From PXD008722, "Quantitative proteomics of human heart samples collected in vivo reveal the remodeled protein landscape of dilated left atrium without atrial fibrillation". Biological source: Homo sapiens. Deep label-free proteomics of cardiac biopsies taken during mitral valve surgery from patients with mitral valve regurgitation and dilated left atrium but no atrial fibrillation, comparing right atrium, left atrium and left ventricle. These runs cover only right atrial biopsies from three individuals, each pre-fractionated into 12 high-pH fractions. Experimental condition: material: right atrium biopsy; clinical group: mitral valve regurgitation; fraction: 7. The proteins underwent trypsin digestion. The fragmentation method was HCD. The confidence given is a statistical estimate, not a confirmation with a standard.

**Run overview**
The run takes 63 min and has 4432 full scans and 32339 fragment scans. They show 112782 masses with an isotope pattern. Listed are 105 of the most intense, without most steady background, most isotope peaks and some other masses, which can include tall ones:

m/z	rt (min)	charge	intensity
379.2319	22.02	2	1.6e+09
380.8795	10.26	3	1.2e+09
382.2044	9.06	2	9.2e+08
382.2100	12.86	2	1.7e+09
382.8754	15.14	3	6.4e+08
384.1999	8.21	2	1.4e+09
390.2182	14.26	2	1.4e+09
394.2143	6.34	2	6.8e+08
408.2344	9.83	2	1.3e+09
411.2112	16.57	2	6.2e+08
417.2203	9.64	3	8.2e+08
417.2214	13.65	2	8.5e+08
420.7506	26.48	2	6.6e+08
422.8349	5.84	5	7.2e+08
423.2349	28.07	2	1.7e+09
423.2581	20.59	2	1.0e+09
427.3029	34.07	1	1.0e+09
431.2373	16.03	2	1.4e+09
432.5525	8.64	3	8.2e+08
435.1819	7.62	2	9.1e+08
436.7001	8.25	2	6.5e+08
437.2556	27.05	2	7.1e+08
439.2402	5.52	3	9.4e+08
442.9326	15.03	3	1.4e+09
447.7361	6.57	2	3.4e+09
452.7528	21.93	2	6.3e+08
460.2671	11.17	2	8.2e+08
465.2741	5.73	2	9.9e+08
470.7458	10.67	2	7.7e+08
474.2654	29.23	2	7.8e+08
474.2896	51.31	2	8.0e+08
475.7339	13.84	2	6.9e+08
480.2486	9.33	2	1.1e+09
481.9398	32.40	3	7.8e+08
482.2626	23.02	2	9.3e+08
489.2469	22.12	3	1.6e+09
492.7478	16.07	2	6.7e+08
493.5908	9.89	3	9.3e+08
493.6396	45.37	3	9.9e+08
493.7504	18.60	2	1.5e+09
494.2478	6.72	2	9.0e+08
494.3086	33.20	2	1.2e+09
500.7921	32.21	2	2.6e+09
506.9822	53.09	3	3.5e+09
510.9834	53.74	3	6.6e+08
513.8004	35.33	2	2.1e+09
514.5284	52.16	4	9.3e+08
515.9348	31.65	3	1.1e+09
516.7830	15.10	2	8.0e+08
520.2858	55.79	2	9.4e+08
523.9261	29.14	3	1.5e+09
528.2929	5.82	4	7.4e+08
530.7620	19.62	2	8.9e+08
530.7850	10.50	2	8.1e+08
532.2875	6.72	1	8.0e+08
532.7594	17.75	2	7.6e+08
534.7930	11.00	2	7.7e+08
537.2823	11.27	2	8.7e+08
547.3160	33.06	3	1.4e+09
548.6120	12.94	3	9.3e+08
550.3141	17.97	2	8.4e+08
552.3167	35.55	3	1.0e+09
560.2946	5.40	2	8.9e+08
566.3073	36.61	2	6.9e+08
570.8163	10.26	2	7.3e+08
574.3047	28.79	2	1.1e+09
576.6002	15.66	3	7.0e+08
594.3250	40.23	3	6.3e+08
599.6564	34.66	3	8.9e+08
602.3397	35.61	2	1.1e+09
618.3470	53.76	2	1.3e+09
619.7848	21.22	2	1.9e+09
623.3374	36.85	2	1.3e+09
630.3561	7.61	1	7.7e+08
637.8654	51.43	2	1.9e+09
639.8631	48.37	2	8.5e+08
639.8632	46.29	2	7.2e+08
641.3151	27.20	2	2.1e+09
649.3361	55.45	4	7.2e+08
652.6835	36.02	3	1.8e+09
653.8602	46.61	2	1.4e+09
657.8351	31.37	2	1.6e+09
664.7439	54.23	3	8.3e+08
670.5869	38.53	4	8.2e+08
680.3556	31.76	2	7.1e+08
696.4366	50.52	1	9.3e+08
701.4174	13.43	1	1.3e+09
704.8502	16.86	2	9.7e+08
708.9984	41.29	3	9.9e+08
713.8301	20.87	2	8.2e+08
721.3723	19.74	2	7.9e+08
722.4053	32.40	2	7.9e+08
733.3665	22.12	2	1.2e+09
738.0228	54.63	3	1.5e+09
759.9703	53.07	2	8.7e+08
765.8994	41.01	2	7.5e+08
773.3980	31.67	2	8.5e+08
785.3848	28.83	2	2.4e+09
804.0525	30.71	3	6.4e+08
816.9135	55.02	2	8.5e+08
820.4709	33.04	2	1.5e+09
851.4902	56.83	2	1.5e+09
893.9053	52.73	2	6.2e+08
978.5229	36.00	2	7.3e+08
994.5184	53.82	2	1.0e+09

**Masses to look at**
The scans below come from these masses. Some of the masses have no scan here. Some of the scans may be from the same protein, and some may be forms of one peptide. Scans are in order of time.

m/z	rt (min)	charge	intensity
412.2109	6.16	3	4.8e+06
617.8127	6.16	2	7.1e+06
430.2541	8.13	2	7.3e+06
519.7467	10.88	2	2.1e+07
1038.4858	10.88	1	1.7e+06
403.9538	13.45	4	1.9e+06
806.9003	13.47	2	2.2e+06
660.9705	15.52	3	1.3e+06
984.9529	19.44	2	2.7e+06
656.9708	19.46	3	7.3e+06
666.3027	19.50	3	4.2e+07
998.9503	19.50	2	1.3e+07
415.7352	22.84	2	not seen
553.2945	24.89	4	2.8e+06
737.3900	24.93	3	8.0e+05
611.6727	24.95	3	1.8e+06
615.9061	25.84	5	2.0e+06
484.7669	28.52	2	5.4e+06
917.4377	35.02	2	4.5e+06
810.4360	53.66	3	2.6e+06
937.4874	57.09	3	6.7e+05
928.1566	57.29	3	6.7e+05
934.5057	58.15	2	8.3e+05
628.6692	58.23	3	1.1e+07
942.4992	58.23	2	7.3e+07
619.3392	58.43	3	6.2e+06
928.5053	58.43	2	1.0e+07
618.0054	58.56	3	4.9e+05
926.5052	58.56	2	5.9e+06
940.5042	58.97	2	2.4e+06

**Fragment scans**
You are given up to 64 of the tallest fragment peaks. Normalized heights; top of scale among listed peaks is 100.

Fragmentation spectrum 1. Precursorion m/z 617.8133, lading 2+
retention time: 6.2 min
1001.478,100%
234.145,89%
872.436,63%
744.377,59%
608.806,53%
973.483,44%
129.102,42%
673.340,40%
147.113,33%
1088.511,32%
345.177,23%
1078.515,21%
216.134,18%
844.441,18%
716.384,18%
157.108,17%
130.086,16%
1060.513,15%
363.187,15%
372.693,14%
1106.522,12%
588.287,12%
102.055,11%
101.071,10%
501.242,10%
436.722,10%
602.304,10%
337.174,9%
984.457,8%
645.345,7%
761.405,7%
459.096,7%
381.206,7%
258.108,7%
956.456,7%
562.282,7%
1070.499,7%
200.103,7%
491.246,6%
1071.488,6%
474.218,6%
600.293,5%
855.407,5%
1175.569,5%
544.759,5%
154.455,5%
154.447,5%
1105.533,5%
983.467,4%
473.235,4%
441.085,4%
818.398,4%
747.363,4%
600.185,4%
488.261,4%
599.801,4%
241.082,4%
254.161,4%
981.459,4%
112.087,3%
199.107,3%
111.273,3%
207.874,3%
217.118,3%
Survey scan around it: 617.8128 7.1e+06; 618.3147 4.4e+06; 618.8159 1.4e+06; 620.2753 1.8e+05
Peaks accounted for:
  1001.478 b10
  234.145 y2
  872.436 b9
  744.377 b8
  608.806 p-H2O 2+
  973.483 a10
  129.102 y1-H2O
  673.340 b7
  147.113 y1
  1088.511 b11
  345.177 y3-H2O
  1078.515 y11
  216.134 y2-H2O
  844.441 a9
  716.384 a8
  130.086 y1-NH3
  1060.513 y11-H2O
  363.187 y3
  372.693 b8 2+
  102.055 imm(E)
  101.071 imm(Q)
  501.242 b10 2+
  436.722 b9 2+
  602.304 b6
  337.174 b7 2+
  984.457 b10-NH3
  645.345 a7
  258.108 internal QE
  562.282 y5
  1070.499 b11-H2O
  200.103 internal AQ
  491.246 y4
  1071.488 b11-NH3
  474.218 y4-NH3
  855.407 b9-NH3
  544.759 b11 2+
  983.467 b10-H2O
  473.235 y4-H2O
  818.398 y9
  747.363 y8
  488.261 b4
  254.161 b2
  981.459 y10
  112.087 imm(R-NH3)
  217.118 y2-NH3
Putative peptide: RPYAGGAAQESK [firm, 99%]
Source protein: a variant or close relative of Very long-chain specific acyl-CoA dehydrogenase, mitochondrial (ACADVL, P49748)

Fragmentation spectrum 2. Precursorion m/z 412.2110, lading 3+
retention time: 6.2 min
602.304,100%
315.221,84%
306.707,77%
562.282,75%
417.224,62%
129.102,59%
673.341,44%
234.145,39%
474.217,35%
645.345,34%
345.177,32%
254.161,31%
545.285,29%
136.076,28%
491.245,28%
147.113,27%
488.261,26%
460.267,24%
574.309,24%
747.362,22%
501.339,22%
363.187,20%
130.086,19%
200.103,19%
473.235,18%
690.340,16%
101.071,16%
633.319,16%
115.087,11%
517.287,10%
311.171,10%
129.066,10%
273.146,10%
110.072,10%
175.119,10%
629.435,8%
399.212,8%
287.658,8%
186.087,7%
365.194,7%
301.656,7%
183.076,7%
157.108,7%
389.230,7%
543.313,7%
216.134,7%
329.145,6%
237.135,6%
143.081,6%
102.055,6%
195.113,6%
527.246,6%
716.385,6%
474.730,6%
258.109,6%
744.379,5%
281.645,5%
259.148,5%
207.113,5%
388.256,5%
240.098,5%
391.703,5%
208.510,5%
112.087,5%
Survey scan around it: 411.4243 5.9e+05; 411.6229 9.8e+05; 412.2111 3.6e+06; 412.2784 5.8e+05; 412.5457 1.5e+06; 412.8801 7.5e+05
The same neutral mass as scan 1, in a different charge state and at about the same time. Recurring here: scan 1's b7, b8, y1, y2, y3, y4, y5 and y8.
Peaks accounted for:
  602.304 b6
  562.282 y5
  417.224 b3
  129.102 y1-H2O
  673.341 b7
  234.145 y2
  474.217 y4-NH3
  645.345 a7
  345.177 y3-H2O
  254.161 b2
  545.285 b5
  136.076 imm(Y)
  491.245 y4
  147.113 y1
  488.261 b4
  460.267 a4
  574.309 a6
  747.362 y8
  363.187 y3
  130.086 y1-NH3
  200.103 internal AQ
  473.235 y4-H2O
  690.340 y7
  101.071 imm(Q)
  633.319 y6
  115.087 internal AA-CO
  517.287 a5
  129.066 internal AG
  273.146 b5 2+
  399.212 b3-H2O
  186.087 internal AGG
  301.656 b6 2+
  389.230 a3
  216.134 y2-H2O
  329.145 internal AQE
  237.135 b2-NH3
  143.081 internal AA
  102.055 imm(E)
  716.385 a8
  258.109 internal QE
  744.379 b8
  281.645 y5 2+
  240.098 internal QE-H2O
  112.087 imm(R-NH3)
Putative peptide: RPYAGGAAQESK [firm, 99%]
Source protein: a variant or close relative of Very long-chain specific acyl-CoA dehydrogenase, mitochondrial (ACADVL, P49748)

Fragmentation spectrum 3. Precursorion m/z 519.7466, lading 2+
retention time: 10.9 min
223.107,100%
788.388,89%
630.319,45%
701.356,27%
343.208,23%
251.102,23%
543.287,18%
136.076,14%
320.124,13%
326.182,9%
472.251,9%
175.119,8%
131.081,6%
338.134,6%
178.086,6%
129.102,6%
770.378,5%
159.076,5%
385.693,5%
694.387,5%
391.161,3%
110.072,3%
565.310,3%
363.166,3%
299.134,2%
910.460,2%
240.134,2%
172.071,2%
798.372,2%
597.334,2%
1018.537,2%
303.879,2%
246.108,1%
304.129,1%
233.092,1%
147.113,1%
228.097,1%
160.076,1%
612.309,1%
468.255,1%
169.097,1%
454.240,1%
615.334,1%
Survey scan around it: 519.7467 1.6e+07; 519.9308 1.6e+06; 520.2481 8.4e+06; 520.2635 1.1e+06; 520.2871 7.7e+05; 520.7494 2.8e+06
Peaks accounted for:
  223.107 a2
  788.388 y8
  630.319 y6
  701.356 y7
  343.208 y3
  251.102 b2
  543.287 y5
  136.076 imm(Y)
  320.124 b3-H2O
  326.182 y3-NH3
  472.251 y4
  175.119 y1
  131.081 internal SA-CO
  338.134 b3
  770.378 y8-H2O
  159.076 internal SA
  385.693 y8-H2O 2+
  391.161 b4-H2O
  246.108 internal SAS
  233.092 b2-H2O
  228.097 internal SAS-H2O
  612.309 y6-H2O
  169.097 internal PA
  454.240 y4-H2O
Putative peptide: SYSASAEPAR [firm, 99%]
Source protein: Enoyl-[acyl-carrier-protein] reductase, mitochondrial (MECR, Q9BV79)

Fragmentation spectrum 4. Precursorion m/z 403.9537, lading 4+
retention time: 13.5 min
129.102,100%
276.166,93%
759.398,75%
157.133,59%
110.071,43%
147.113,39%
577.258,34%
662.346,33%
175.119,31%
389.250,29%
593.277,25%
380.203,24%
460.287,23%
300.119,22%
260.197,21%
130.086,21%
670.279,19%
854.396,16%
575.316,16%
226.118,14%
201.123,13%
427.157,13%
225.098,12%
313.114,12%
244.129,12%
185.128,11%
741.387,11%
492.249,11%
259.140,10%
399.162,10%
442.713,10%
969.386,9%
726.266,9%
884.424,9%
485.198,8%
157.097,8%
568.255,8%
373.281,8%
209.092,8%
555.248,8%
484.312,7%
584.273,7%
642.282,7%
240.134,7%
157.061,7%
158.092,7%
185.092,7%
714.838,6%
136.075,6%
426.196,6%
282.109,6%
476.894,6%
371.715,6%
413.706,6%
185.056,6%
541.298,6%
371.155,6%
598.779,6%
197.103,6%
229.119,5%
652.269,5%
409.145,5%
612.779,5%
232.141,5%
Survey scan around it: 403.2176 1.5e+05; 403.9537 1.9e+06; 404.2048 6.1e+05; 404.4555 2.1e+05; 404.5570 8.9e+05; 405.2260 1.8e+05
Peaks accounted for:
  276.166 y2
  759.398 y7
  157.133 a2
  110.071 imm(H)
  577.258 b11 2+
  662.346 y6
  175.119 y1
  389.250 y3
  593.277 y11 2+
  380.203 y7 2+
  460.287 y4
  300.119 internal PSD
  854.396 b8
  575.316 y5
  201.123 internal LD-CO
  427.157 internal SDSH
  225.098 internal SH
  244.129 internal DK
  185.128 b2
  741.387 y7-H2O
  492.249 y9 2+
  259.140 y2-NH3
  157.097 internal PS-CO
  568.255 b11-H2O 2+
  584.273 y11-H2O 2+
  158.092 y1-NH3
  185.092 internal PS
  714.838 y13 2+
  282.109 internal PSD-H2O
  476.894 y13 3+
  371.155 internal PSDA
  197.103 internal SH-CO
  229.119 internal LD
  612.779 b12 2+
Putative peptide: ALDKSDSHPSDALTR [firm, 99%]
Source protein: Very long-chain specific acyl-CoA dehydrogenase, mitochondrial (ACADVL, P49748)

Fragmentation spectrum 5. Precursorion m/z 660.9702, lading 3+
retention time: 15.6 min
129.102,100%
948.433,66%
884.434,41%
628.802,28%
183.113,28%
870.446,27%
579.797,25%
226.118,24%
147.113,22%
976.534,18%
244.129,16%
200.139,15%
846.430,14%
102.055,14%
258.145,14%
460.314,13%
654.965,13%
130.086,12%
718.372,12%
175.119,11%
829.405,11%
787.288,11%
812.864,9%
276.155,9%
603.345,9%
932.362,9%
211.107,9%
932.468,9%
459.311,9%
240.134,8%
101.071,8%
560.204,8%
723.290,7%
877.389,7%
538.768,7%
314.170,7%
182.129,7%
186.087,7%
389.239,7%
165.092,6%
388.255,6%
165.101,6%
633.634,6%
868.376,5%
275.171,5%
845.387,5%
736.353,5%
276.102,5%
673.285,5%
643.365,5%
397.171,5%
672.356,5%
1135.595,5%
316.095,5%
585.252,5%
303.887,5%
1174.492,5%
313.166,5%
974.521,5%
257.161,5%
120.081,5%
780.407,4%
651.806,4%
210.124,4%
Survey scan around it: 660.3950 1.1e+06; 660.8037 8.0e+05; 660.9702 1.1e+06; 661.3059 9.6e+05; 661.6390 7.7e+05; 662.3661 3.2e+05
Peaks accounted for:
  129.102 y1-H2O
  579.797 y9-H2O 2+
  147.113 y1
  200.139 a2
  846.430 y7
  102.055 imm(E)
  258.145 y2-NH3
  654.965 p-H2O 3+
  130.086 y1-NH3
  718.372 y6
  829.405 y7-NH3
  787.288 b7-H2O
  812.864 y13 2+
  603.345 y5
  211.107 b2-NH3
  101.071 a1
  877.389 y14 2+
  388.255 y3
  868.376 y14-H2O 2+
  275.171 y2
  845.387 y14-CH4SO 2+
  397.171 b4-NH3
  974.521 y8
  257.161 y2-H2O
  210.124 b2-H2O
Putative peptide: QVEGM(+15.99)EDW(+15.99)KQDSQLQK [fair, 75%]; or anything else [speculative, 25%]
Source protein: Zinc-alpha-2-glycoprotein (AZGP1, P25311), if the peptide is right

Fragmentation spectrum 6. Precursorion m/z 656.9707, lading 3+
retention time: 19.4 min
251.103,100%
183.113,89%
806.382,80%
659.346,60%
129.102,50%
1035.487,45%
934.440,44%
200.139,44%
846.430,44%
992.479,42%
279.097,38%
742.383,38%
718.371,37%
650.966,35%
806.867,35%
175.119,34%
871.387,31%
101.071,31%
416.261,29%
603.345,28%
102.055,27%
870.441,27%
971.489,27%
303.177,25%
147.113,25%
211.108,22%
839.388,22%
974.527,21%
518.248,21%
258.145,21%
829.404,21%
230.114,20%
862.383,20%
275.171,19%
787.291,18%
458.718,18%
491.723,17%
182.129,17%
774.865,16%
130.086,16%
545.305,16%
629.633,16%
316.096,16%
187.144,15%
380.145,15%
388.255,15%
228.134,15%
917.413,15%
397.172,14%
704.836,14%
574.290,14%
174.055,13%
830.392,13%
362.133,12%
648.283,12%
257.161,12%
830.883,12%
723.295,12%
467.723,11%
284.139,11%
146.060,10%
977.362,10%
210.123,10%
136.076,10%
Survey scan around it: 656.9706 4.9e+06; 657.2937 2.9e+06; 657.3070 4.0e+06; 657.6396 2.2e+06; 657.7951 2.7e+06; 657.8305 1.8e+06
Peaks accounted for:
  129.102 y1-H2O
  200.139 a2
  846.430 y7
  718.371 y6
  650.966 p-H2O 3+
  806.867 y13 2+
  871.387 y14 2+
  101.071 a1
  603.345 y5
  102.055 imm(E)
  147.113 y1
  211.108 b2-NH3
  839.388 y14-CH4SO 2+
  974.527 y8
  258.145 y2-NH3
  829.404 y7-NH3
  862.383 y14-H2O 2+
  275.171 y2
  787.291 b7-H2O
  774.865 y13-CH4SO 2+
  130.086 y1-NH3
  388.255 y3
  228.134 b2
  397.172 b4-NH3
  704.836 y11 2+
  574.290 y9-NH3 2+
  257.161 y2-H2O
  977.362 b8-H2O
  210.123 b2-H2O
Putative peptide: QVEGM(+15.99)EDW(+3.99)KQDSQLQK [good, 90%]
Source protein: Zinc-alpha-2-glycoprotein (AZGP1, P25311)

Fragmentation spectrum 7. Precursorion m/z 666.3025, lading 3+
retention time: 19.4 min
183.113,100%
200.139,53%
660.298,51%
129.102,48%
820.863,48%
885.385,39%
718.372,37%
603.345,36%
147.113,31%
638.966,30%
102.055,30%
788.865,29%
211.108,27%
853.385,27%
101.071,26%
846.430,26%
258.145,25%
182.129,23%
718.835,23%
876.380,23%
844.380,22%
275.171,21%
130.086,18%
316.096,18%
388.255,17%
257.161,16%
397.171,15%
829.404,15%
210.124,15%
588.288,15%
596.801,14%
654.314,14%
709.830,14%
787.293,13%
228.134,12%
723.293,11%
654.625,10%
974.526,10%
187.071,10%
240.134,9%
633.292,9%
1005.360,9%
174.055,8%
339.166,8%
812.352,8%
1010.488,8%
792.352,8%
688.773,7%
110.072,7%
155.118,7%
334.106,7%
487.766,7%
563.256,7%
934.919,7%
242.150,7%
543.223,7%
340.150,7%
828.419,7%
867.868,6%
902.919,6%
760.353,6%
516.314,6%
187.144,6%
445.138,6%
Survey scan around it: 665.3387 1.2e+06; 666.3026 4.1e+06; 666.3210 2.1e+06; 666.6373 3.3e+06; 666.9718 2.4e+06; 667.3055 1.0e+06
Compared with scan 6, the neutral mass is about 28.00 Da heavier. Shared peaks include scan 6's b2, y1, y2, y3, y5, y6, y7 and y8. Moved by the same mass, divided by the ion's charge: scan 6's y11 2+ to 718.835, y13 2+ to 820.863, y14 2+ to 885.385.
Peaks accounted for:
  200.139 a2
  660.298 p-H2O 3+
  129.102 y1-H2O
  820.863 y13 2+
  885.385 y14 2+
  718.372 y6
  603.345 y5
  147.113 y1
  102.055 imm(E)
  788.865 y13-CH4SO 2+
  211.108 b2-NH3
  853.385 y14-CH4SO 2+
  101.071 a1
  846.430 y7
  258.145 y2-NH3
  718.835 y11 2+
  876.380 y14-H2O 2+
  275.171 y2
  130.086 y1-NH3
  388.255 y3
  257.161 y2-H2O
  397.171 b4-NH3
  829.404 y7-NH3
  210.124 b2-H2O
  588.288 y9-NH3 2+
  596.801 y9 2+
  654.314 y10 2+
  709.830 y11-H2O 2+
  787.293 b7-H2O
  228.134 b2
  974.526 y8
  187.071 internal EG
  1005.360 b8-H2O
  339.166 b3-H2O
  812.352 y13-NH3 2+
  792.352 y12 2+
  688.773 b11-H2O 2+
  334.106 internal DW(+31.99)
  487.766 y8 2+
  934.919 y15 2+
  242.150 internal QL
  543.223 b5-H2O
  340.150 b3-NH3
  828.419 y7-H2O
  902.919 y15-CH4SO 2+
  760.353 y12-CH4SO 2+
  516.314 y4
Putative peptide: QVEGM(+15.99)EDW(+31.99)KQDSQLQK [good, 90%]
Source protein: Zinc-alpha-2-glycoprotein (AZGP1, P25311)

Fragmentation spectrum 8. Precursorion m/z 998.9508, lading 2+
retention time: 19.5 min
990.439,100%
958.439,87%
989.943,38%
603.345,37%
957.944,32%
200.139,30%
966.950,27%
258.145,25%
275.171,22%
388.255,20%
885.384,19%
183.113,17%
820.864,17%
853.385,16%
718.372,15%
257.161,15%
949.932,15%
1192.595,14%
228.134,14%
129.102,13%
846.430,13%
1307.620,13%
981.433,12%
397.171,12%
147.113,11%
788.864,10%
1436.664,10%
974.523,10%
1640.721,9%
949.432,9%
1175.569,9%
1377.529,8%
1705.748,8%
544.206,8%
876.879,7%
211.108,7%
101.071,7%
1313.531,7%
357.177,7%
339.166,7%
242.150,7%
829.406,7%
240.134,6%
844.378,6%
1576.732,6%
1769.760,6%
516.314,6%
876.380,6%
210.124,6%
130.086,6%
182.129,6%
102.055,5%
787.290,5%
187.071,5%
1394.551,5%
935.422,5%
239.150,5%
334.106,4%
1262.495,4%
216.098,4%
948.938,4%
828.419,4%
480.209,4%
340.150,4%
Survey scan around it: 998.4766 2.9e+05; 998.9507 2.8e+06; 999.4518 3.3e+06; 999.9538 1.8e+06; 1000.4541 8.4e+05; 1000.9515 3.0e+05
The same neutral mass as scan 7, at another charge and at about the same time. The peaks in common include that scan's y3, y4, y5, y6, y7, y8, y13 2+ and y14 2+.
Peaks accounted for:
  990.439 p-NH3 2+
  989.943 p-H2O 2+
  603.345 y5
  200.139 a2
  966.950 p-CH4SO 2+
  258.145 y2-NH3
  275.171 y2
  388.255 y3
  885.384 y14 2+
  820.864 y13 2+
  853.385 y14-CH4SO 2+
  718.372 y6
  257.161 y2-H2O
  1192.595 y9
  228.134 b2
  129.102 y1-H2O
  846.430 y7
  1307.620 y10
  397.171 b4-NH3
  147.113 y1
  788.864 y13-CH4SO 2+
  1436.664 y11
  974.523 y8
  1640.721 y13
  1175.569 y9-NH3
  1377.529 b11-NH3
  544.206 b5-NH3
  876.879 y14-NH3 2+
  211.108 b2-NH3
  101.071 a1
  357.177 b3
  339.166 b3-H2O
  242.150 internal QL
  829.406 y7-NH3
  1576.732 y13-CH4SO
  1769.760 y14
  516.314 y4
  876.380 y14-H2O 2+
  210.124 b2-H2O
  130.086 y1-NH3
  102.055 imm(E)
  787.290 b7-H2O
  187.071 internal EG
  1394.551 b11
  334.106 internal EGM(+15.99)
  1262.495 b10-NH3
  216.098 internal SQ
  828.419 y7-H2O
  340.150 b3-NH3
Putative peptide: QVEGM(+15.99)EDW(+31.99)KQDSQLQK [good, 90%]
Source protein: Zinc-alpha-2-glycoprotein (AZGP1, P25311)

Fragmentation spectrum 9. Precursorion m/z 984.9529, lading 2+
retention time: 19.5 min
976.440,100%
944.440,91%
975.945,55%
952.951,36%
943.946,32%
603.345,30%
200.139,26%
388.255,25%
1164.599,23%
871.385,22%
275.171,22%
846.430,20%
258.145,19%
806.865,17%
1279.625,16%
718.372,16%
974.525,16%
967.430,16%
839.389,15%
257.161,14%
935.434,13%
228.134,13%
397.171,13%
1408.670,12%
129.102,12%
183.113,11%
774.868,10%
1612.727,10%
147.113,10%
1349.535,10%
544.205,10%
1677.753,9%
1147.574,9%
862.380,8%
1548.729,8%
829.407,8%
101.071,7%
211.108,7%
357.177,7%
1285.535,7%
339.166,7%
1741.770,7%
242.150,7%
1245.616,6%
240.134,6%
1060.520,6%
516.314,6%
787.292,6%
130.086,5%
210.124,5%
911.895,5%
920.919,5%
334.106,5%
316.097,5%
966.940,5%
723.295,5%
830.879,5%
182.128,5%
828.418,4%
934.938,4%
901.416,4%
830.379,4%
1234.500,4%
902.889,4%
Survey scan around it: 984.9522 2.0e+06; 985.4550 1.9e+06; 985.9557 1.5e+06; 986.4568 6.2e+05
Same neutral mass as scan 6, at another charge and at about the same time. The peaks in common include that scan's y2, y3, y5, y6, y7, y8, y13 2+ and y14 2+.
Peaks accounted for:
  976.440 p-NH3 2+
  975.945 p-H2O 2+
  952.951 p-CH4SO 2+
  603.345 y5
  200.139 a2
  388.255 y3
  1164.599 y9
  871.385 y14 2+
  275.171 y2
  846.430 y7
  258.145 y2-NH3
  806.865 y13 2+
  1279.625 y10
  718.372 y6
  974.525 y8
  839.389 y14-CH4SO 2+
  257.161 y2-H2O
  228.134 b2
  397.171 b4-NH3
  1408.670 y11
  129.102 y1-H2O
  774.868 y13-CH4SO 2+
  1612.727 y13
  147.113 y1
  1349.535 b11-NH3
  544.205 b5-NH3
  1147.574 y9-NH3
  862.380 y14-H2O 2+
  1548.729 y13-CH4SO
  829.407 y7-NH3
  101.071 a1
  211.108 b2-NH3
  357.177 b3
  339.166 b3-H2O
  1741.770 y14
  242.150 internal QL
  516.314 y4
  787.292 b7-H2O
  130.086 y1-NH3
  210.124 b2-H2O
  911.895 b15 2+
  920.919 y15 2+
  334.106 internal EGM(+15.99)
  316.097 internal EGM(+15.99)-H2O
  828.418 y7-H2O
  1234.500 b10-NH3
  902.889 b15-H2O 2+
Putative peptide: QVEGM(+15.99)EDW(+3.99)KQDSQLQK [good, 90%]
Source protein: Zinc-alpha-2-glycoprotein (AZGP1, P25311)

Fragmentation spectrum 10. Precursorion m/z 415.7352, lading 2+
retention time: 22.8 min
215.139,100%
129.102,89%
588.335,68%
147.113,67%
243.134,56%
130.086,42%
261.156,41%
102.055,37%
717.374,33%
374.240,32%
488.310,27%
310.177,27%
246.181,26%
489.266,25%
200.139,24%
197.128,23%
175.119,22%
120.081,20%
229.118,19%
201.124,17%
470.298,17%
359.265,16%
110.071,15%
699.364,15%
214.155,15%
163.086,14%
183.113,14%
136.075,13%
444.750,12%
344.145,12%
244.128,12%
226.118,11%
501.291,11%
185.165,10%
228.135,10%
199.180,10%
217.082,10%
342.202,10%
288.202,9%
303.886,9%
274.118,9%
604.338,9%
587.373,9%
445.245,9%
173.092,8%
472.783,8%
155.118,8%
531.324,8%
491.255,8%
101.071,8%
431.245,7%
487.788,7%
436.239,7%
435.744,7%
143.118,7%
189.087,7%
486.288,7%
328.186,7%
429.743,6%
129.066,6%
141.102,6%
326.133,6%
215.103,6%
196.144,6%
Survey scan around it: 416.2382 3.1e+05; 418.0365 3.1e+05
Peaks accounted for:
  215.139 a2
  129.102 y1-H2O
  588.335 y5
  147.113 y1
  243.134 b2
  130.086 y1-NH3
  261.156 y2
  102.055 imm(E)
  717.374 y6
  374.240 y3
  489.266 y4
  200.139 internal LN-CO
  229.118 internal EV
  201.124 internal EV-CO
  699.364 y6-H2O
  344.145 internal EVD
  244.128 y2-NH3
  228.135 internal LN
  342.202 b3
  328.186 internal VDL
  326.133 internal EVD-H2O
  215.103 internal VD
Putative peptide: LEVDLNK [firm, 99%]
Source protein: Golgin subfamily A member 4 (GOLGA4, Q13439)

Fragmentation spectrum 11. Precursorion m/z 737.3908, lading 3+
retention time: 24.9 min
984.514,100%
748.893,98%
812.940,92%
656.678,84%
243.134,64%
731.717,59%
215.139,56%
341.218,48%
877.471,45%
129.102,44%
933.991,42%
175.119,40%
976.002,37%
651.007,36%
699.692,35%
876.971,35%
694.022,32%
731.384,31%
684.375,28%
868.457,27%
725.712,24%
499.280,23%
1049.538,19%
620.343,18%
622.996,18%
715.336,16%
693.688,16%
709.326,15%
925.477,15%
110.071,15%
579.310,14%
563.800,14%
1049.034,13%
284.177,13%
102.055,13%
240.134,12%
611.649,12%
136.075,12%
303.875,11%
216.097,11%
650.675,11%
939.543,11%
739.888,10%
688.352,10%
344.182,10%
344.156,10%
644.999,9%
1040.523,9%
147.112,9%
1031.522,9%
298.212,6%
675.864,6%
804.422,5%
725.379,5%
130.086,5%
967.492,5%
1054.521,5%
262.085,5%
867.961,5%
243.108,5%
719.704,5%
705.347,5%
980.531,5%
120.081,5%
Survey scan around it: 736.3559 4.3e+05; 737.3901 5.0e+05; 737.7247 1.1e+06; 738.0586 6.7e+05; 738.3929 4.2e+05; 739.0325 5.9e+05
Peaks accounted for:
  984.514 y16 2+
  748.893 y12 2+
  812.940 y13 2+
  656.678 y16 3+
  243.134 b2
  731.717 p-NH3 3+
  215.139 a2
  877.471 y14 2+ iso1
  933.991 y15 2+
  175.119 y1
  976.002 y16-NH3 2+
  699.692 y17 3+
  876.971 y14 2+
  731.384 p-H2O 3+
  684.375 y11 2+
  868.457 y14-NH3 2+
  499.280 y8 2+
  1049.538 y17 2+ iso1
  620.343 y10 2+
  622.996 y15 3+
  925.477 y15-NH3 2+
  110.071 imm(H)
  563.800 y9 2+
  1049.034 y17 2+
  284.177 y4 2+
  102.055 imm(E)
  216.097 internal TN
  739.888 y12-H2O 2+
  344.182 b3
  344.156 internal TNQ
  1040.523 y17-NH3 2+
  675.864 y11-NH3 2+
  804.422 y13-NH3 2+
  867.961 y14-H2O 2+
  243.108 internal NQ
  980.531 y8-NH3
Putative peptide: LETNQKEQIESLTEVHRR [firm, 99%]
Source protein: Golgin subfamily A member 4 (GOLGA4, Q13439)

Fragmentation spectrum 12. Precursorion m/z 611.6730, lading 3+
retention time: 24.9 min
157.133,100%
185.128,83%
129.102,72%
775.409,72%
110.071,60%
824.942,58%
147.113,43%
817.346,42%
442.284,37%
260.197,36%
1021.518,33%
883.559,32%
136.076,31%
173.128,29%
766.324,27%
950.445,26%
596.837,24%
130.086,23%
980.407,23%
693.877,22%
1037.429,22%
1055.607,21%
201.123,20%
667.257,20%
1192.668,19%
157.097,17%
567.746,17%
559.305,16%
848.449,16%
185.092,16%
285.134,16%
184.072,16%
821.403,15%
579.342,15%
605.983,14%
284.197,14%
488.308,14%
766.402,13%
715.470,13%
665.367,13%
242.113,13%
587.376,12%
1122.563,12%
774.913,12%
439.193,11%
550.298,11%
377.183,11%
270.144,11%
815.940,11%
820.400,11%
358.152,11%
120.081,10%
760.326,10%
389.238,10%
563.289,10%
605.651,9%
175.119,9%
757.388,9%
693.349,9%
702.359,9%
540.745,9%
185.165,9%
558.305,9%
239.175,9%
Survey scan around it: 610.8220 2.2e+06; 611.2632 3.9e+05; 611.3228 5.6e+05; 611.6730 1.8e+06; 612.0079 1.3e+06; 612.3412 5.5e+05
Peaks accounted for:
  157.133 a2
  185.128 b2
  129.102 y1-H2O
  775.409 y14 2+
  110.071 imm(H)
  824.942 y15 2+
  147.113 y1
  442.284 y8 2+
  260.197 y2
  883.559 y8
  136.076 imm(Y)
  950.445 b9
  596.837 y11 2+
  130.086 y1-NH3
  693.877 y13 2+
  1055.607 y10
  1192.668 y11
  284.197 b3
  488.308 y4
  766.402 y14-H2O 2+
  715.470 y6
  665.367 y12 2+
  587.376 y5
  550.298 y15 3+
  815.940 y15-H2O 2+
  358.152 internal YGH
  389.238 y3
Putative peptide: ALVYGHHGDPAKVVELK [firm, 99%]
Source protein: Enoyl-[acyl-carrier-protein] reductase, mitochondrial (MECR, Q9BV79)

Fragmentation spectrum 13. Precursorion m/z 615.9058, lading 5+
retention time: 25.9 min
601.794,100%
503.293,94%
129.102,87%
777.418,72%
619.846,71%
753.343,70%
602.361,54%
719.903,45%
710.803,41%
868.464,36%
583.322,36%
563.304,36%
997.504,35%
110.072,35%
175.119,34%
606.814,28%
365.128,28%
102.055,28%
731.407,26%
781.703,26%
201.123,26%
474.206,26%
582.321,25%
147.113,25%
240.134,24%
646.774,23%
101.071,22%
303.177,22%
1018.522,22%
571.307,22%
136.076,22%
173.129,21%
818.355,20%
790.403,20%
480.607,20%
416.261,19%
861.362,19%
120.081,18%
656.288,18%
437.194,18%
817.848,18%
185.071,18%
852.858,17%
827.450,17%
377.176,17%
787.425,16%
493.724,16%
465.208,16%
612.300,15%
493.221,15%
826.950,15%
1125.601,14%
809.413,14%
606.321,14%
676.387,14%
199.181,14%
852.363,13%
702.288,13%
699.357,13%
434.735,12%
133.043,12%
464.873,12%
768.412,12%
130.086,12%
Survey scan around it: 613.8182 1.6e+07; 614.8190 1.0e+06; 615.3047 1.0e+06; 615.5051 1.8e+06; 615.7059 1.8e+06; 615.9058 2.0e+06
Peaks accounted for:
  503.293 y4
  777.418 y13 2+
  619.846 y10 2+
  602.361 y5
  719.903 y12 2+
  710.803 b11 2+
  868.464 y7
  563.304 y9 2+
  997.504 y8
  110.072 imm(H)
  175.119 y1
  102.055 imm(E)
  731.407 y6
  201.123 internal SI
  474.206 b11 3+
  646.774 b10 2+
  101.071 imm(Q)
  303.177 y2
  173.129 internal SI-CO
  818.355 b13 2+ iso1
  416.261 y3
  861.362 b14 2+
  817.848 b13 2+
  852.858 b14-NH3 2+
  827.450 y14 2+ iso1
  826.950 y14 2+
  1125.601 y9
  676.387 y11 2+
  852.363 b14-H2O 2+
  702.288 b11-NH3 2+
  434.735 y7 2+
  768.412 y13-H2O 2+
Putative peptide: M(+15.99)DEQKNHHQQQVDSIIKEHEVSIQR as its M+3 isotope [firm, 98%]
Source protein: Golgin subfamily A member 4 (GOLGA4, Q13439)

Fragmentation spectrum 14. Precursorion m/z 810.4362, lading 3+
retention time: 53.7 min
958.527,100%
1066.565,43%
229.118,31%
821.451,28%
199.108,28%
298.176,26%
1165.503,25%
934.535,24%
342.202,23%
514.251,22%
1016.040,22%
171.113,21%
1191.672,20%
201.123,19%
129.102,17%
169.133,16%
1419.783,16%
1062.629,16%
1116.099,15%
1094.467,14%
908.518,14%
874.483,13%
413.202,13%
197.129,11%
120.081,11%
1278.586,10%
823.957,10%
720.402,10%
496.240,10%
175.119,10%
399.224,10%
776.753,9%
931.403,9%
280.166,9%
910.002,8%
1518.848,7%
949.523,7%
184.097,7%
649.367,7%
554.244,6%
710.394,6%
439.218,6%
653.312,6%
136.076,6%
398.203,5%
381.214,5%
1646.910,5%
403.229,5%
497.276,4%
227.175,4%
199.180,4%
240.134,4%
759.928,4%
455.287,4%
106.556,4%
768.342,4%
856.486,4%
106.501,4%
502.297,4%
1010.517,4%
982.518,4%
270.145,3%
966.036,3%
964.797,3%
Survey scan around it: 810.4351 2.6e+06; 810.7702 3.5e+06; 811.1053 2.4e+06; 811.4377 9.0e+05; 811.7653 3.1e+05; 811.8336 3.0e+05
Peaks accounted for:
  958.527 y17 2+
  1066.565 y19 2+
  229.118 internal VE
  821.451 y7
  199.108 b2
  298.176 b3
  934.535 y8
  514.251 b5
  1016.040 y18 2+
  171.113 a2
  1191.672 y10
  201.123 internal VT
  169.133 internal PV-CO
  1419.783 y11
  1062.629 y9
  1116.099 y20 2+
  874.483 y15 2+
  413.202 internal PVTD
  197.129 internal PV
  120.081 imm(F)
  823.957 y14 2+
  720.402 y6
  496.240 b5-H2O
  175.119 y1
  399.224 b4
  776.753 y21 3+
  280.166 b3-H2O
  910.002 y16 2+
  1518.848 y12
  949.523 y17-H2O 2+
  649.367 y5
  710.394 y11 2+
  398.203 internal PATGA
  381.214 b4-H2O
  1646.910 y14
  403.229 y3
  759.928 y12 2+
  502.297 y4
  1010.517 b11
  982.518 a11
  270.145 internal PAT
Putative peptide: TPVTDPATGAVK(+100.02)EKITAFVVER [good, 90%]
Source protein: Very long-chain specific acyl-CoA dehydrogenase, mitochondrial (ACADVL, P49748)

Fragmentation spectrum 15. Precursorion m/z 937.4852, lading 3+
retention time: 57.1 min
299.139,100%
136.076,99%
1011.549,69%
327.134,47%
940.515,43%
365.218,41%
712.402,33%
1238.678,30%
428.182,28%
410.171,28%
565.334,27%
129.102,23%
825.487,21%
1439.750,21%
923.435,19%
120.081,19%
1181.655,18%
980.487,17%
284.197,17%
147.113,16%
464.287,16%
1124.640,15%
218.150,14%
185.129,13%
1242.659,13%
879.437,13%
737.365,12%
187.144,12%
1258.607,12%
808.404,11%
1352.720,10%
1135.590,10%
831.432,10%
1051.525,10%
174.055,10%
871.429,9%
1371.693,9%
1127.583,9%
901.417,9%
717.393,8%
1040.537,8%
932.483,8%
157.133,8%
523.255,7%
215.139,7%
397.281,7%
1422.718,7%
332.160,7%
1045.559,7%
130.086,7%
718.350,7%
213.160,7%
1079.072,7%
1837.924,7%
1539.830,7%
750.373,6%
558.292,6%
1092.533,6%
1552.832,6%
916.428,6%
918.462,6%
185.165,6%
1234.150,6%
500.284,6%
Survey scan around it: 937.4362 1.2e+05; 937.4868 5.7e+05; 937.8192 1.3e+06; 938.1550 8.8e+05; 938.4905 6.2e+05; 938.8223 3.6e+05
Peaks accounted for:
  299.139 a2
  136.076 imm(Y)
  1011.549 y9
  327.134 b2
  940.515 y8
  365.218 y3
  712.402 y6
  1238.678 y12
  428.182 b3
  410.171 b3-H2O
  565.334 y5
  129.102 y1-H2O
  825.487 y7
  1439.750 y14
  120.081 imm(F)
  1181.655 y11
  147.113 y1
  464.287 y4
  1124.640 y10
  218.150 y2
  185.129 internal LA
  1242.659 y23 2+
  187.144 internal TL-CO
  1258.607 b10
  1352.720 y13
  1135.590 y21 2+
  1371.693 b11
  1040.537 b9
  157.133 internal LA-CO
  523.255 b4-H2O
  215.139 internal TL
  1422.718 y14-NH3
  332.160 internal LW(+31.99)
  130.086 y1-NH3
  1552.832 y15
  1234.150 y23-NH3 2+
Putative peptide: YYTLNGSKLW(+31.99)ISNGGLADIFTVFAK [good, 90%]
Source protein: Very long-chain specific acyl-CoA dehydrogenase, mitochondrial (ACADVL, P49748)

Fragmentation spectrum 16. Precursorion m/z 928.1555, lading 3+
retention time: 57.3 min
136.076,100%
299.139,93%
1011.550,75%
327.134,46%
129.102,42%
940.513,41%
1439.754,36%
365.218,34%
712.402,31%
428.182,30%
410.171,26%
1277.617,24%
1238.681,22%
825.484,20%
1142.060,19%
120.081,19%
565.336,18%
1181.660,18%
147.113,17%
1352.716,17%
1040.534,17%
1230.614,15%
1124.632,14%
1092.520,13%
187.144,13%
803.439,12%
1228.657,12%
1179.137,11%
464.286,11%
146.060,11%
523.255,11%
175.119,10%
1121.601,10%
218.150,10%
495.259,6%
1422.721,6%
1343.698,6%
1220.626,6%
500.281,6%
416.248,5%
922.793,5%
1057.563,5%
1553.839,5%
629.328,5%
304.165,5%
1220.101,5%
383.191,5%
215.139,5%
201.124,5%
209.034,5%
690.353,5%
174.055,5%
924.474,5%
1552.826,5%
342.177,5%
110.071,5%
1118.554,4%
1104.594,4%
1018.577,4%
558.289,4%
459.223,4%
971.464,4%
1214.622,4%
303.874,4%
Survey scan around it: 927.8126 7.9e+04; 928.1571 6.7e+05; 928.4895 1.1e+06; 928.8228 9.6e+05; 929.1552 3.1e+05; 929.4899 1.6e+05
Compared with scan 15, the neutral mass is about 27.99 Da lighter. The peaks in common include scan 15's y8, y9, y10, y11, y12, y13, y14 and y15. Moved by the same mass, divided by the ion's charge: that scan's b10 to 1230.614, b11 to 1343.698, y21 2+ to 1121.601, y23 2+ to 1228.657.
Peaks accounted for:
  136.076 imm(Y)
  299.139 a2
  1011.550 y9
  327.134 b2
  129.102 y1-H2O
  940.513 y8
  1439.754 y14
  365.218 y3
  712.402 y6
  428.182 b3
  410.171 b3-H2O
  1238.681 y12
  825.484 y7
  120.081 imm(F)
  565.336 y5
  1181.660 y11
  147.113 y1
  1352.716 y13
  1040.534 b9
  1230.614 b10
  1124.632 y10
  187.144 internal TL-CO
  1228.657 y23 2+
  464.286 y4
  523.255 b4-H2O
  1121.601 y21 2+
  218.150 y2
  495.259 internal FTVF
  1422.721 y14-NH3
  1343.698 b11
  1553.839 y15 iso1
  304.165 internal LW(+3.99)
  215.139 internal TL
  201.124 y2-NH3
  1552.826 y15
  342.177 internal NGGL
Putative peptide: YYTLNGSKLW(+3.99)ISNGGLADIFTVFAK [good, 90%]
Source protein: Very long-chain specific acyl-CoA dehydrogenase, mitochondrial (ACADVL, P49748)

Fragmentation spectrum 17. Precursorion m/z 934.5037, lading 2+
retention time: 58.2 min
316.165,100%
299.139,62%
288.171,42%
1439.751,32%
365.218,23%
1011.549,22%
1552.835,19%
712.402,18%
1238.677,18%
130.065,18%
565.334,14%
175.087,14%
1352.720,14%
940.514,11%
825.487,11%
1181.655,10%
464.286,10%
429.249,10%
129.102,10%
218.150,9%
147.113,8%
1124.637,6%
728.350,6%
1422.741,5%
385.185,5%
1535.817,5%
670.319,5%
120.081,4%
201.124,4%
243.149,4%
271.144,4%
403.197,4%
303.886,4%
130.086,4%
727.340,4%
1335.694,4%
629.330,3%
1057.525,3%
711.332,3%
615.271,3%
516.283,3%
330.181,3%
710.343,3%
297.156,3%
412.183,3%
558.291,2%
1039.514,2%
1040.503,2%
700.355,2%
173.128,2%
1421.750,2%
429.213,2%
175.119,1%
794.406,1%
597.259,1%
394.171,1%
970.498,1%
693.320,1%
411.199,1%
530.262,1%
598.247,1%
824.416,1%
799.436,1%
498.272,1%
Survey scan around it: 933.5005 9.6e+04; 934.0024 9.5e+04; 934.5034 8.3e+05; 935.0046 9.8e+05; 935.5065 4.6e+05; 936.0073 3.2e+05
Against scan 16, the neutral mass is about 914.45 Da lighter. Recurring here: that scan's y8, y9, y10, y11, y12, y13, y14 and y15. Moved by the same mass: scan 16's b10 to 316.165 (b2 here), b11 to 429.249 (b3 here).
Peaks accounted for:
  316.165 b2
  288.171 a2
  1439.751 y14
  365.218 y3
  1011.549 y9
  1552.835 y15
  712.402 y6
  1238.677 y12
  565.334 y5
  1352.720 y13
  940.514 y8
  825.487 y7
  1181.655 y11
  464.286 y4
  429.249 b3
  129.102 y1-H2O
  218.150 y2
  147.113 y1
  1124.637 y10
  385.185 internal W(+15.99)IS-H2O
  1535.817 y15-NH3
  670.319 b6-NH3
  120.081 imm(F)
  201.124 y2-NH3
  403.197 internal W(+15.99)IS
  130.086 y1-NH3
  727.340 b7-NH3
  1335.694 y13-NH3
  516.283 b4
  1421.750 y14-H2O
  498.272 b4-H2O
Putative peptide: LW(+15.99)ISNGGLADIFTVFAK [fair, 75%]; or anything else [speculative, 25%]
Source protein: Very long-chain specific acyl-CoA dehydrogenase, mitochondrial (ACADVL, P49748), if the peptide is right

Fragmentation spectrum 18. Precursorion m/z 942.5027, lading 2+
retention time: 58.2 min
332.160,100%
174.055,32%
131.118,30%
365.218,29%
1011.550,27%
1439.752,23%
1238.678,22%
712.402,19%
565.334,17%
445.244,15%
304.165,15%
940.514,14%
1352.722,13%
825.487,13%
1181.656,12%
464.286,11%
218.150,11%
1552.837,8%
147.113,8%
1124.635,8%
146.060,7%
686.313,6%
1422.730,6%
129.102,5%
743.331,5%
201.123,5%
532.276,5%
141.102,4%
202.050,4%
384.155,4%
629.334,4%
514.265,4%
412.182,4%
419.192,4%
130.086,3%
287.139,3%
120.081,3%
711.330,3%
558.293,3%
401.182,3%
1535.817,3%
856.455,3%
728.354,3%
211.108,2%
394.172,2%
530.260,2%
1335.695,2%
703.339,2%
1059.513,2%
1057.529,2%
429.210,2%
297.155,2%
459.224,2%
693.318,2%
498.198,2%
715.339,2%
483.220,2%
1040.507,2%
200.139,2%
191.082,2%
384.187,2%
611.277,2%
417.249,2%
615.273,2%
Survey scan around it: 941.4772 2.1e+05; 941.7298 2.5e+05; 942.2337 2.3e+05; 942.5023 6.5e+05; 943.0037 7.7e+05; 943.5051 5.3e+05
Relative to scan 15, the neutral mass is about 926.44 Da lighter. The peaks in common include scan 15's y8, y9, y10, y11, y12, y13, y14 and y15. Moved by the same mass: scan 15's b10 to 332.160 (b2 here), b11 to 445.244 (b3 here).
Peaks accounted for:
  332.160 b2
  365.218 y3
  1011.550 y9
  1439.752 y14
  1238.678 y12
  712.402 y6
  565.334 y5
  445.244 b3
  304.165 a2
  940.514 y8
  1352.722 y13
  825.487 y7
  1181.656 y11
  464.286 y4
  218.150 y2
  1552.837 y15
  147.113 y1
  1124.635 y10
  686.313 b6-NH3
  1422.730 y14-NH3
  129.102 y1-H2O
  743.331 b7-NH3
  201.123 y2-NH3
  532.276 b4
  514.265 b4-H2O
  419.192 internal W(+31.99)IS
  130.086 y1-NH3
  120.081 imm(F)
  401.182 internal W(+31.99)IS-H2O
  1535.817 y15-NH3
  1335.695 y13-NH3
  703.339 b6
  1059.513 b10
  200.139 y2-H2O
  417.249 a3
Putative peptide: LW(+31.99)ISNGGLADIFTVFAK [good, 90%]
Source protein: Very long-chain specific acyl-CoA dehydrogenase, mitochondrial (ACADVL, P49748)

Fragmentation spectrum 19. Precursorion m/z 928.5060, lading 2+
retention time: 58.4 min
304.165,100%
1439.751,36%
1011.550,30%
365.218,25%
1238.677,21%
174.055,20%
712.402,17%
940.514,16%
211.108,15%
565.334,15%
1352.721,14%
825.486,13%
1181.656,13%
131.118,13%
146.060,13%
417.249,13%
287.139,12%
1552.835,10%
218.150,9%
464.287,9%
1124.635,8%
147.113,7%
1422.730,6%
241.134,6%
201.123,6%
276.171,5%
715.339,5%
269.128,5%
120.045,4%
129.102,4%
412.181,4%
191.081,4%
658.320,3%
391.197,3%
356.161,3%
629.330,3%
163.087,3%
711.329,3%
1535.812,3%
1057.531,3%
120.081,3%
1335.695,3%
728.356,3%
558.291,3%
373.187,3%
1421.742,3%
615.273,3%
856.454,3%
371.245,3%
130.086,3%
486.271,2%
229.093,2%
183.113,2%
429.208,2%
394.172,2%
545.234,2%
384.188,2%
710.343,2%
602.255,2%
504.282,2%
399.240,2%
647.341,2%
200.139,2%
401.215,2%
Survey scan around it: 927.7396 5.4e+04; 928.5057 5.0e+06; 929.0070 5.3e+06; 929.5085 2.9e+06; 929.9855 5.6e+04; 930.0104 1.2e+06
Against scan 16, the neutral mass is about 926.45 Da lighter. Recurring here: scan 16's y8, y9, y10, y11, y12, y13, y14 and y15. Shifted by that mass: that scan's b10 to 304.165 (b2 here), b11 to 417.249 (b3 here).
Peaks accounted for:
  304.165 b2
  1439.751 y14
  1011.550 y9
  365.218 y3
  1238.677 y12
  712.402 y6
  940.514 y8
  565.334 y5
  1352.721 y13
  825.486 y7
  1181.656 y11
  417.249 b3
  1552.835 y15
  218.150 y2
  464.287 y4
  1124.635 y10
  147.113 y1
  1422.730 y14-NH3
  201.123 y2-NH3
  276.171 a2
  715.339 b7-NH3
  129.102 y1-H2O
  658.320 b6-NH3
  391.197 internal W(+3.99)IS
  1535.812 y15-NH3
  120.081 imm(F)
  1335.695 y13-NH3
  373.187 internal W(+3.99)IS-H2O
  1421.742 y14-H2O
  130.086 y1-NH3
  486.271 b4-H2O
  229.093 internal NGG
  504.282 b4
  399.240 b3-H2O
  200.139 y2-H2O
Putative peptide: LW(+3.99)ISNGGLADIFTVFAK [good, 85%]; or anything else [speculative, 15%]
Source protein: Very long-chain specific acyl-CoA dehydrogenase, mitochondrial (ACADVL, P49748)

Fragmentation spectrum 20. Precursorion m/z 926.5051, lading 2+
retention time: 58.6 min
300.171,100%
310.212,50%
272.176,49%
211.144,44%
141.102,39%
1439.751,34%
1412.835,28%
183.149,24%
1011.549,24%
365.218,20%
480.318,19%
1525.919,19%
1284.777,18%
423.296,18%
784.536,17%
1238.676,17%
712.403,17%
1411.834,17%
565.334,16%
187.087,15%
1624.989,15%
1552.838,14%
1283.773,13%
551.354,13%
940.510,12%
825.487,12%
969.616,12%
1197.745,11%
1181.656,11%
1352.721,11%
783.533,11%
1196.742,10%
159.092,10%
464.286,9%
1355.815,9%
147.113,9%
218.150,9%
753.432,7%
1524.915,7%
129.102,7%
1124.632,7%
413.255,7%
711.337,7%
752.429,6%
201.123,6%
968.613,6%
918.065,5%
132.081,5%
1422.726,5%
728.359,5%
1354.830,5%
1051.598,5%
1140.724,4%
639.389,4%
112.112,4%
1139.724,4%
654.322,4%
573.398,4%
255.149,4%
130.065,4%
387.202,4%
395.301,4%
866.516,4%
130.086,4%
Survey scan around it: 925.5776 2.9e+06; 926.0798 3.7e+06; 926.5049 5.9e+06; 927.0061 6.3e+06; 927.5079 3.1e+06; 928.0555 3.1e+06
Against scan 19, the neutral mass is about 4.00 Da lighter. The peaks in common include scan 19's y8, y9, y10, y11, y12, y13, y14 and y15. Moved by the same mass: that scan's b2 to 300.171, b3 to 413.255.
Peaks accounted for:
  300.171 b2
  272.176 a2
  1439.751 y14
  1011.549 y9
  365.218 y3
  1238.676 y12
  712.403 y6
  565.334 y5
  1552.838 y15
  940.510 y8
  825.487 y7
  1181.656 y11
  1352.721 y13
  159.092 imm(W)
  464.286 y4
  147.113 y1
  218.150 y2
  129.102 y1-H2O
  1124.632 y10
  413.255 b3
  201.123 y2-NH3
  1422.726 y14-NH3
  654.322 b6-NH3
  387.202 internal WIS
  130.086 y1-NH3
Putative peptide: LWISNGGLADIFTVFAK [firm, 99%]
Source protein: Very long-chain specific acyl-CoA dehydrogenase, mitochondrial (ACADVL, P49748)

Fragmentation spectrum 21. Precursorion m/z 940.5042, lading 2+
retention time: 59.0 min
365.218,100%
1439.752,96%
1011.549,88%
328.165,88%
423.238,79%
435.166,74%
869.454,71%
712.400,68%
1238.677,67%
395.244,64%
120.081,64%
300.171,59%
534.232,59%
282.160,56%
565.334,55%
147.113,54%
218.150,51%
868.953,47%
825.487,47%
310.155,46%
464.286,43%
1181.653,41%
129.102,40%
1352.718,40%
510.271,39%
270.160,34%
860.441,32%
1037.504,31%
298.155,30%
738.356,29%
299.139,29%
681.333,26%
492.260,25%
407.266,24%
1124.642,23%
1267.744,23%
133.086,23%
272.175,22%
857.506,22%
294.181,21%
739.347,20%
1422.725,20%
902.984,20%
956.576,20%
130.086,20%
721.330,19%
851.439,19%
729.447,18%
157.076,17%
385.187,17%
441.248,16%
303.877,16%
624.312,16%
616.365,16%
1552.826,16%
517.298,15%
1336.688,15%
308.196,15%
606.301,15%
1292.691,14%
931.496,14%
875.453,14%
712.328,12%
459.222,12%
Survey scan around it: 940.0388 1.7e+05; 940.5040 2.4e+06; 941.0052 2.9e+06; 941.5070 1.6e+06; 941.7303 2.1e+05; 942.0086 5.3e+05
Relative to scan 20, this peptide measures about 28.00 Da heavier. Shared peaks include that scan's y7, y9, y10, y11, y12, y13, y14 and y15. Moved by the same mass: that scan's b2 to 328.165, b3 to 441.248.
Peaks accounted for:
  365.218 y3
  1439.752 y14
  1011.549 y9
  328.165 b2
  423.238 b3-H2O
  869.454 b8
  712.400 y6
  1238.677 y12
  120.081 imm(F)
  300.171 a2
  565.334 y5
  147.113 y1
  218.150 y2
  825.487 y7
  310.155 b2-H2O
  464.286 y4
  1181.653 y11
  129.102 y1-H2O
  1352.718 y13
  510.271 b4-H2O
  1037.504 b10-H2O
  738.356 b7-H2O
  681.333 b6-H2O
  1124.642 y10
  739.347 b7-NH3
  1422.725 y14-NH3
  130.086 y1-NH3
  851.439 b8-H2O
  441.248 b3
  624.312 b5-H2O
  1552.826 y15
  931.496 p-H2O 2+
Putative peptide: (+27.99)-LWISNGGLADIFTVFAK [tentative, 50%]; or anything else [tentative, 50%]
Source protein: Very long-chain specific acyl-CoA dehydrogenase, mitochondrial (ACADVL, P49748), if the peptide is right

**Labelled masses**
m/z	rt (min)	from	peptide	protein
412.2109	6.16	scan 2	RPYAGGAAQESK	a variant or close relative of ACADVL
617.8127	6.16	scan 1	RPYAGGAAQESK	a variant or close relative of ACADVL
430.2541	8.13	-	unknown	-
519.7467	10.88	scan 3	SYSASAEPAR	MECR
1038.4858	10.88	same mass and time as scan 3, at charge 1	SYSASAEPAR	MECR
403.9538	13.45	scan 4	ALDKSDSHPSDALTR	ACADVL
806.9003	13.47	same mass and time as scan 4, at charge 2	ALDKSDSHPSDALTR	ACADVL
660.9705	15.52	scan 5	QVEGM(+15.99)EDW(+15.99)KQDSQLQK (uncertain)	AZGP1, if the peptide is right
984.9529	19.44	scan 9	QVEGM(+15.99)EDW(+3.99)KQDSQLQK	AZGP1
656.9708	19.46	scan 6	QVEGM(+15.99)EDW(+3.99)KQDSQLQK	AZGP1
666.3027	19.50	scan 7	QVEGM(+15.99)EDW(+31.99)KQDSQLQK	AZGP1
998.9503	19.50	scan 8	QVEGM(+15.99)EDW(+31.99)KQDSQLQK	AZGP1
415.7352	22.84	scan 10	LEVDLNK	GOLGA4
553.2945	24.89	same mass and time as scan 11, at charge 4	LETNQKEQIESLTEVHRR	GOLGA4
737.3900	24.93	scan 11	LETNQKEQIESLTEVHRR	GOLGA4
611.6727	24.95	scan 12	ALVYGHHGDPAKVVELK	MECR
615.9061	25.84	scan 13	M(+15.99)DEQKNHHQQQVDSIIKEHEVSIQR as its M+3 isotope	GOLGA4
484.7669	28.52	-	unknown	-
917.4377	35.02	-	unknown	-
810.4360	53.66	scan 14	TPVTDPATGAVK(+100.02)EKITAFVVER	ACADVL
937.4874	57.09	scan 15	YYTLNGSKLW(+31.99)ISNGGLADIFTVFAK	ACADVL
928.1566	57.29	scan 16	YYTLNGSKLW(+3.99)ISNGGLADIFTVFAK	ACADVL
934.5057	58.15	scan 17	LW(+15.99)ISNGGLADIFTVFAK (uncertain)	ACADVL, if the peptide is right
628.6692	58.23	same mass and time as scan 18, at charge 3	LW(+31.99)ISNGGLADIFTVFAK	ACADVL
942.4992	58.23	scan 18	LW(+31.99)ISNGGLADIFTVFAK	ACADVL
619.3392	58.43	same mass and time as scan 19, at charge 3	LW(+3.99)ISNGGLADIFTVFAK	ACADVL
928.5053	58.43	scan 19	LW(+3.99)ISNGGLADIFTVFAK	ACADVL
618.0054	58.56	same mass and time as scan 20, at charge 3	LWISNGGLADIFTVFAK	ACADVL
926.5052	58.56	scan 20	LWISNGGLADIFTVFAK	ACADVL
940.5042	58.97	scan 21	(+27.99)-LWISNGGLADIFTVFAK (uncertain)	ACADVL, if the peptide is right

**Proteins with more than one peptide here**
- Scans 1, 2, 4, 14, 15, 16, 18, 19 and 20: 5 peptides of Very long-chain specific acyl-CoA dehydrogenase, mitochondrial (ACADVL, P49748) or of its close relatives. Scans 17 and 21 may belong here too.
- Scans 3 and 12: 2 peptides of Enoyl-[acyl-carrier-protein] reductase, mitochondrial (MECR, Q9BV79). These scans cover residues 33-42 and 45-61 of its 373 residues.
- Scans 10, 11 and 13: 3 peptides of Golgin subfamily A member 4 (GOLGA4, Q13439). These scans cover residues 725-749, 1021-1038 and 1139-1145 of its 2230 residues.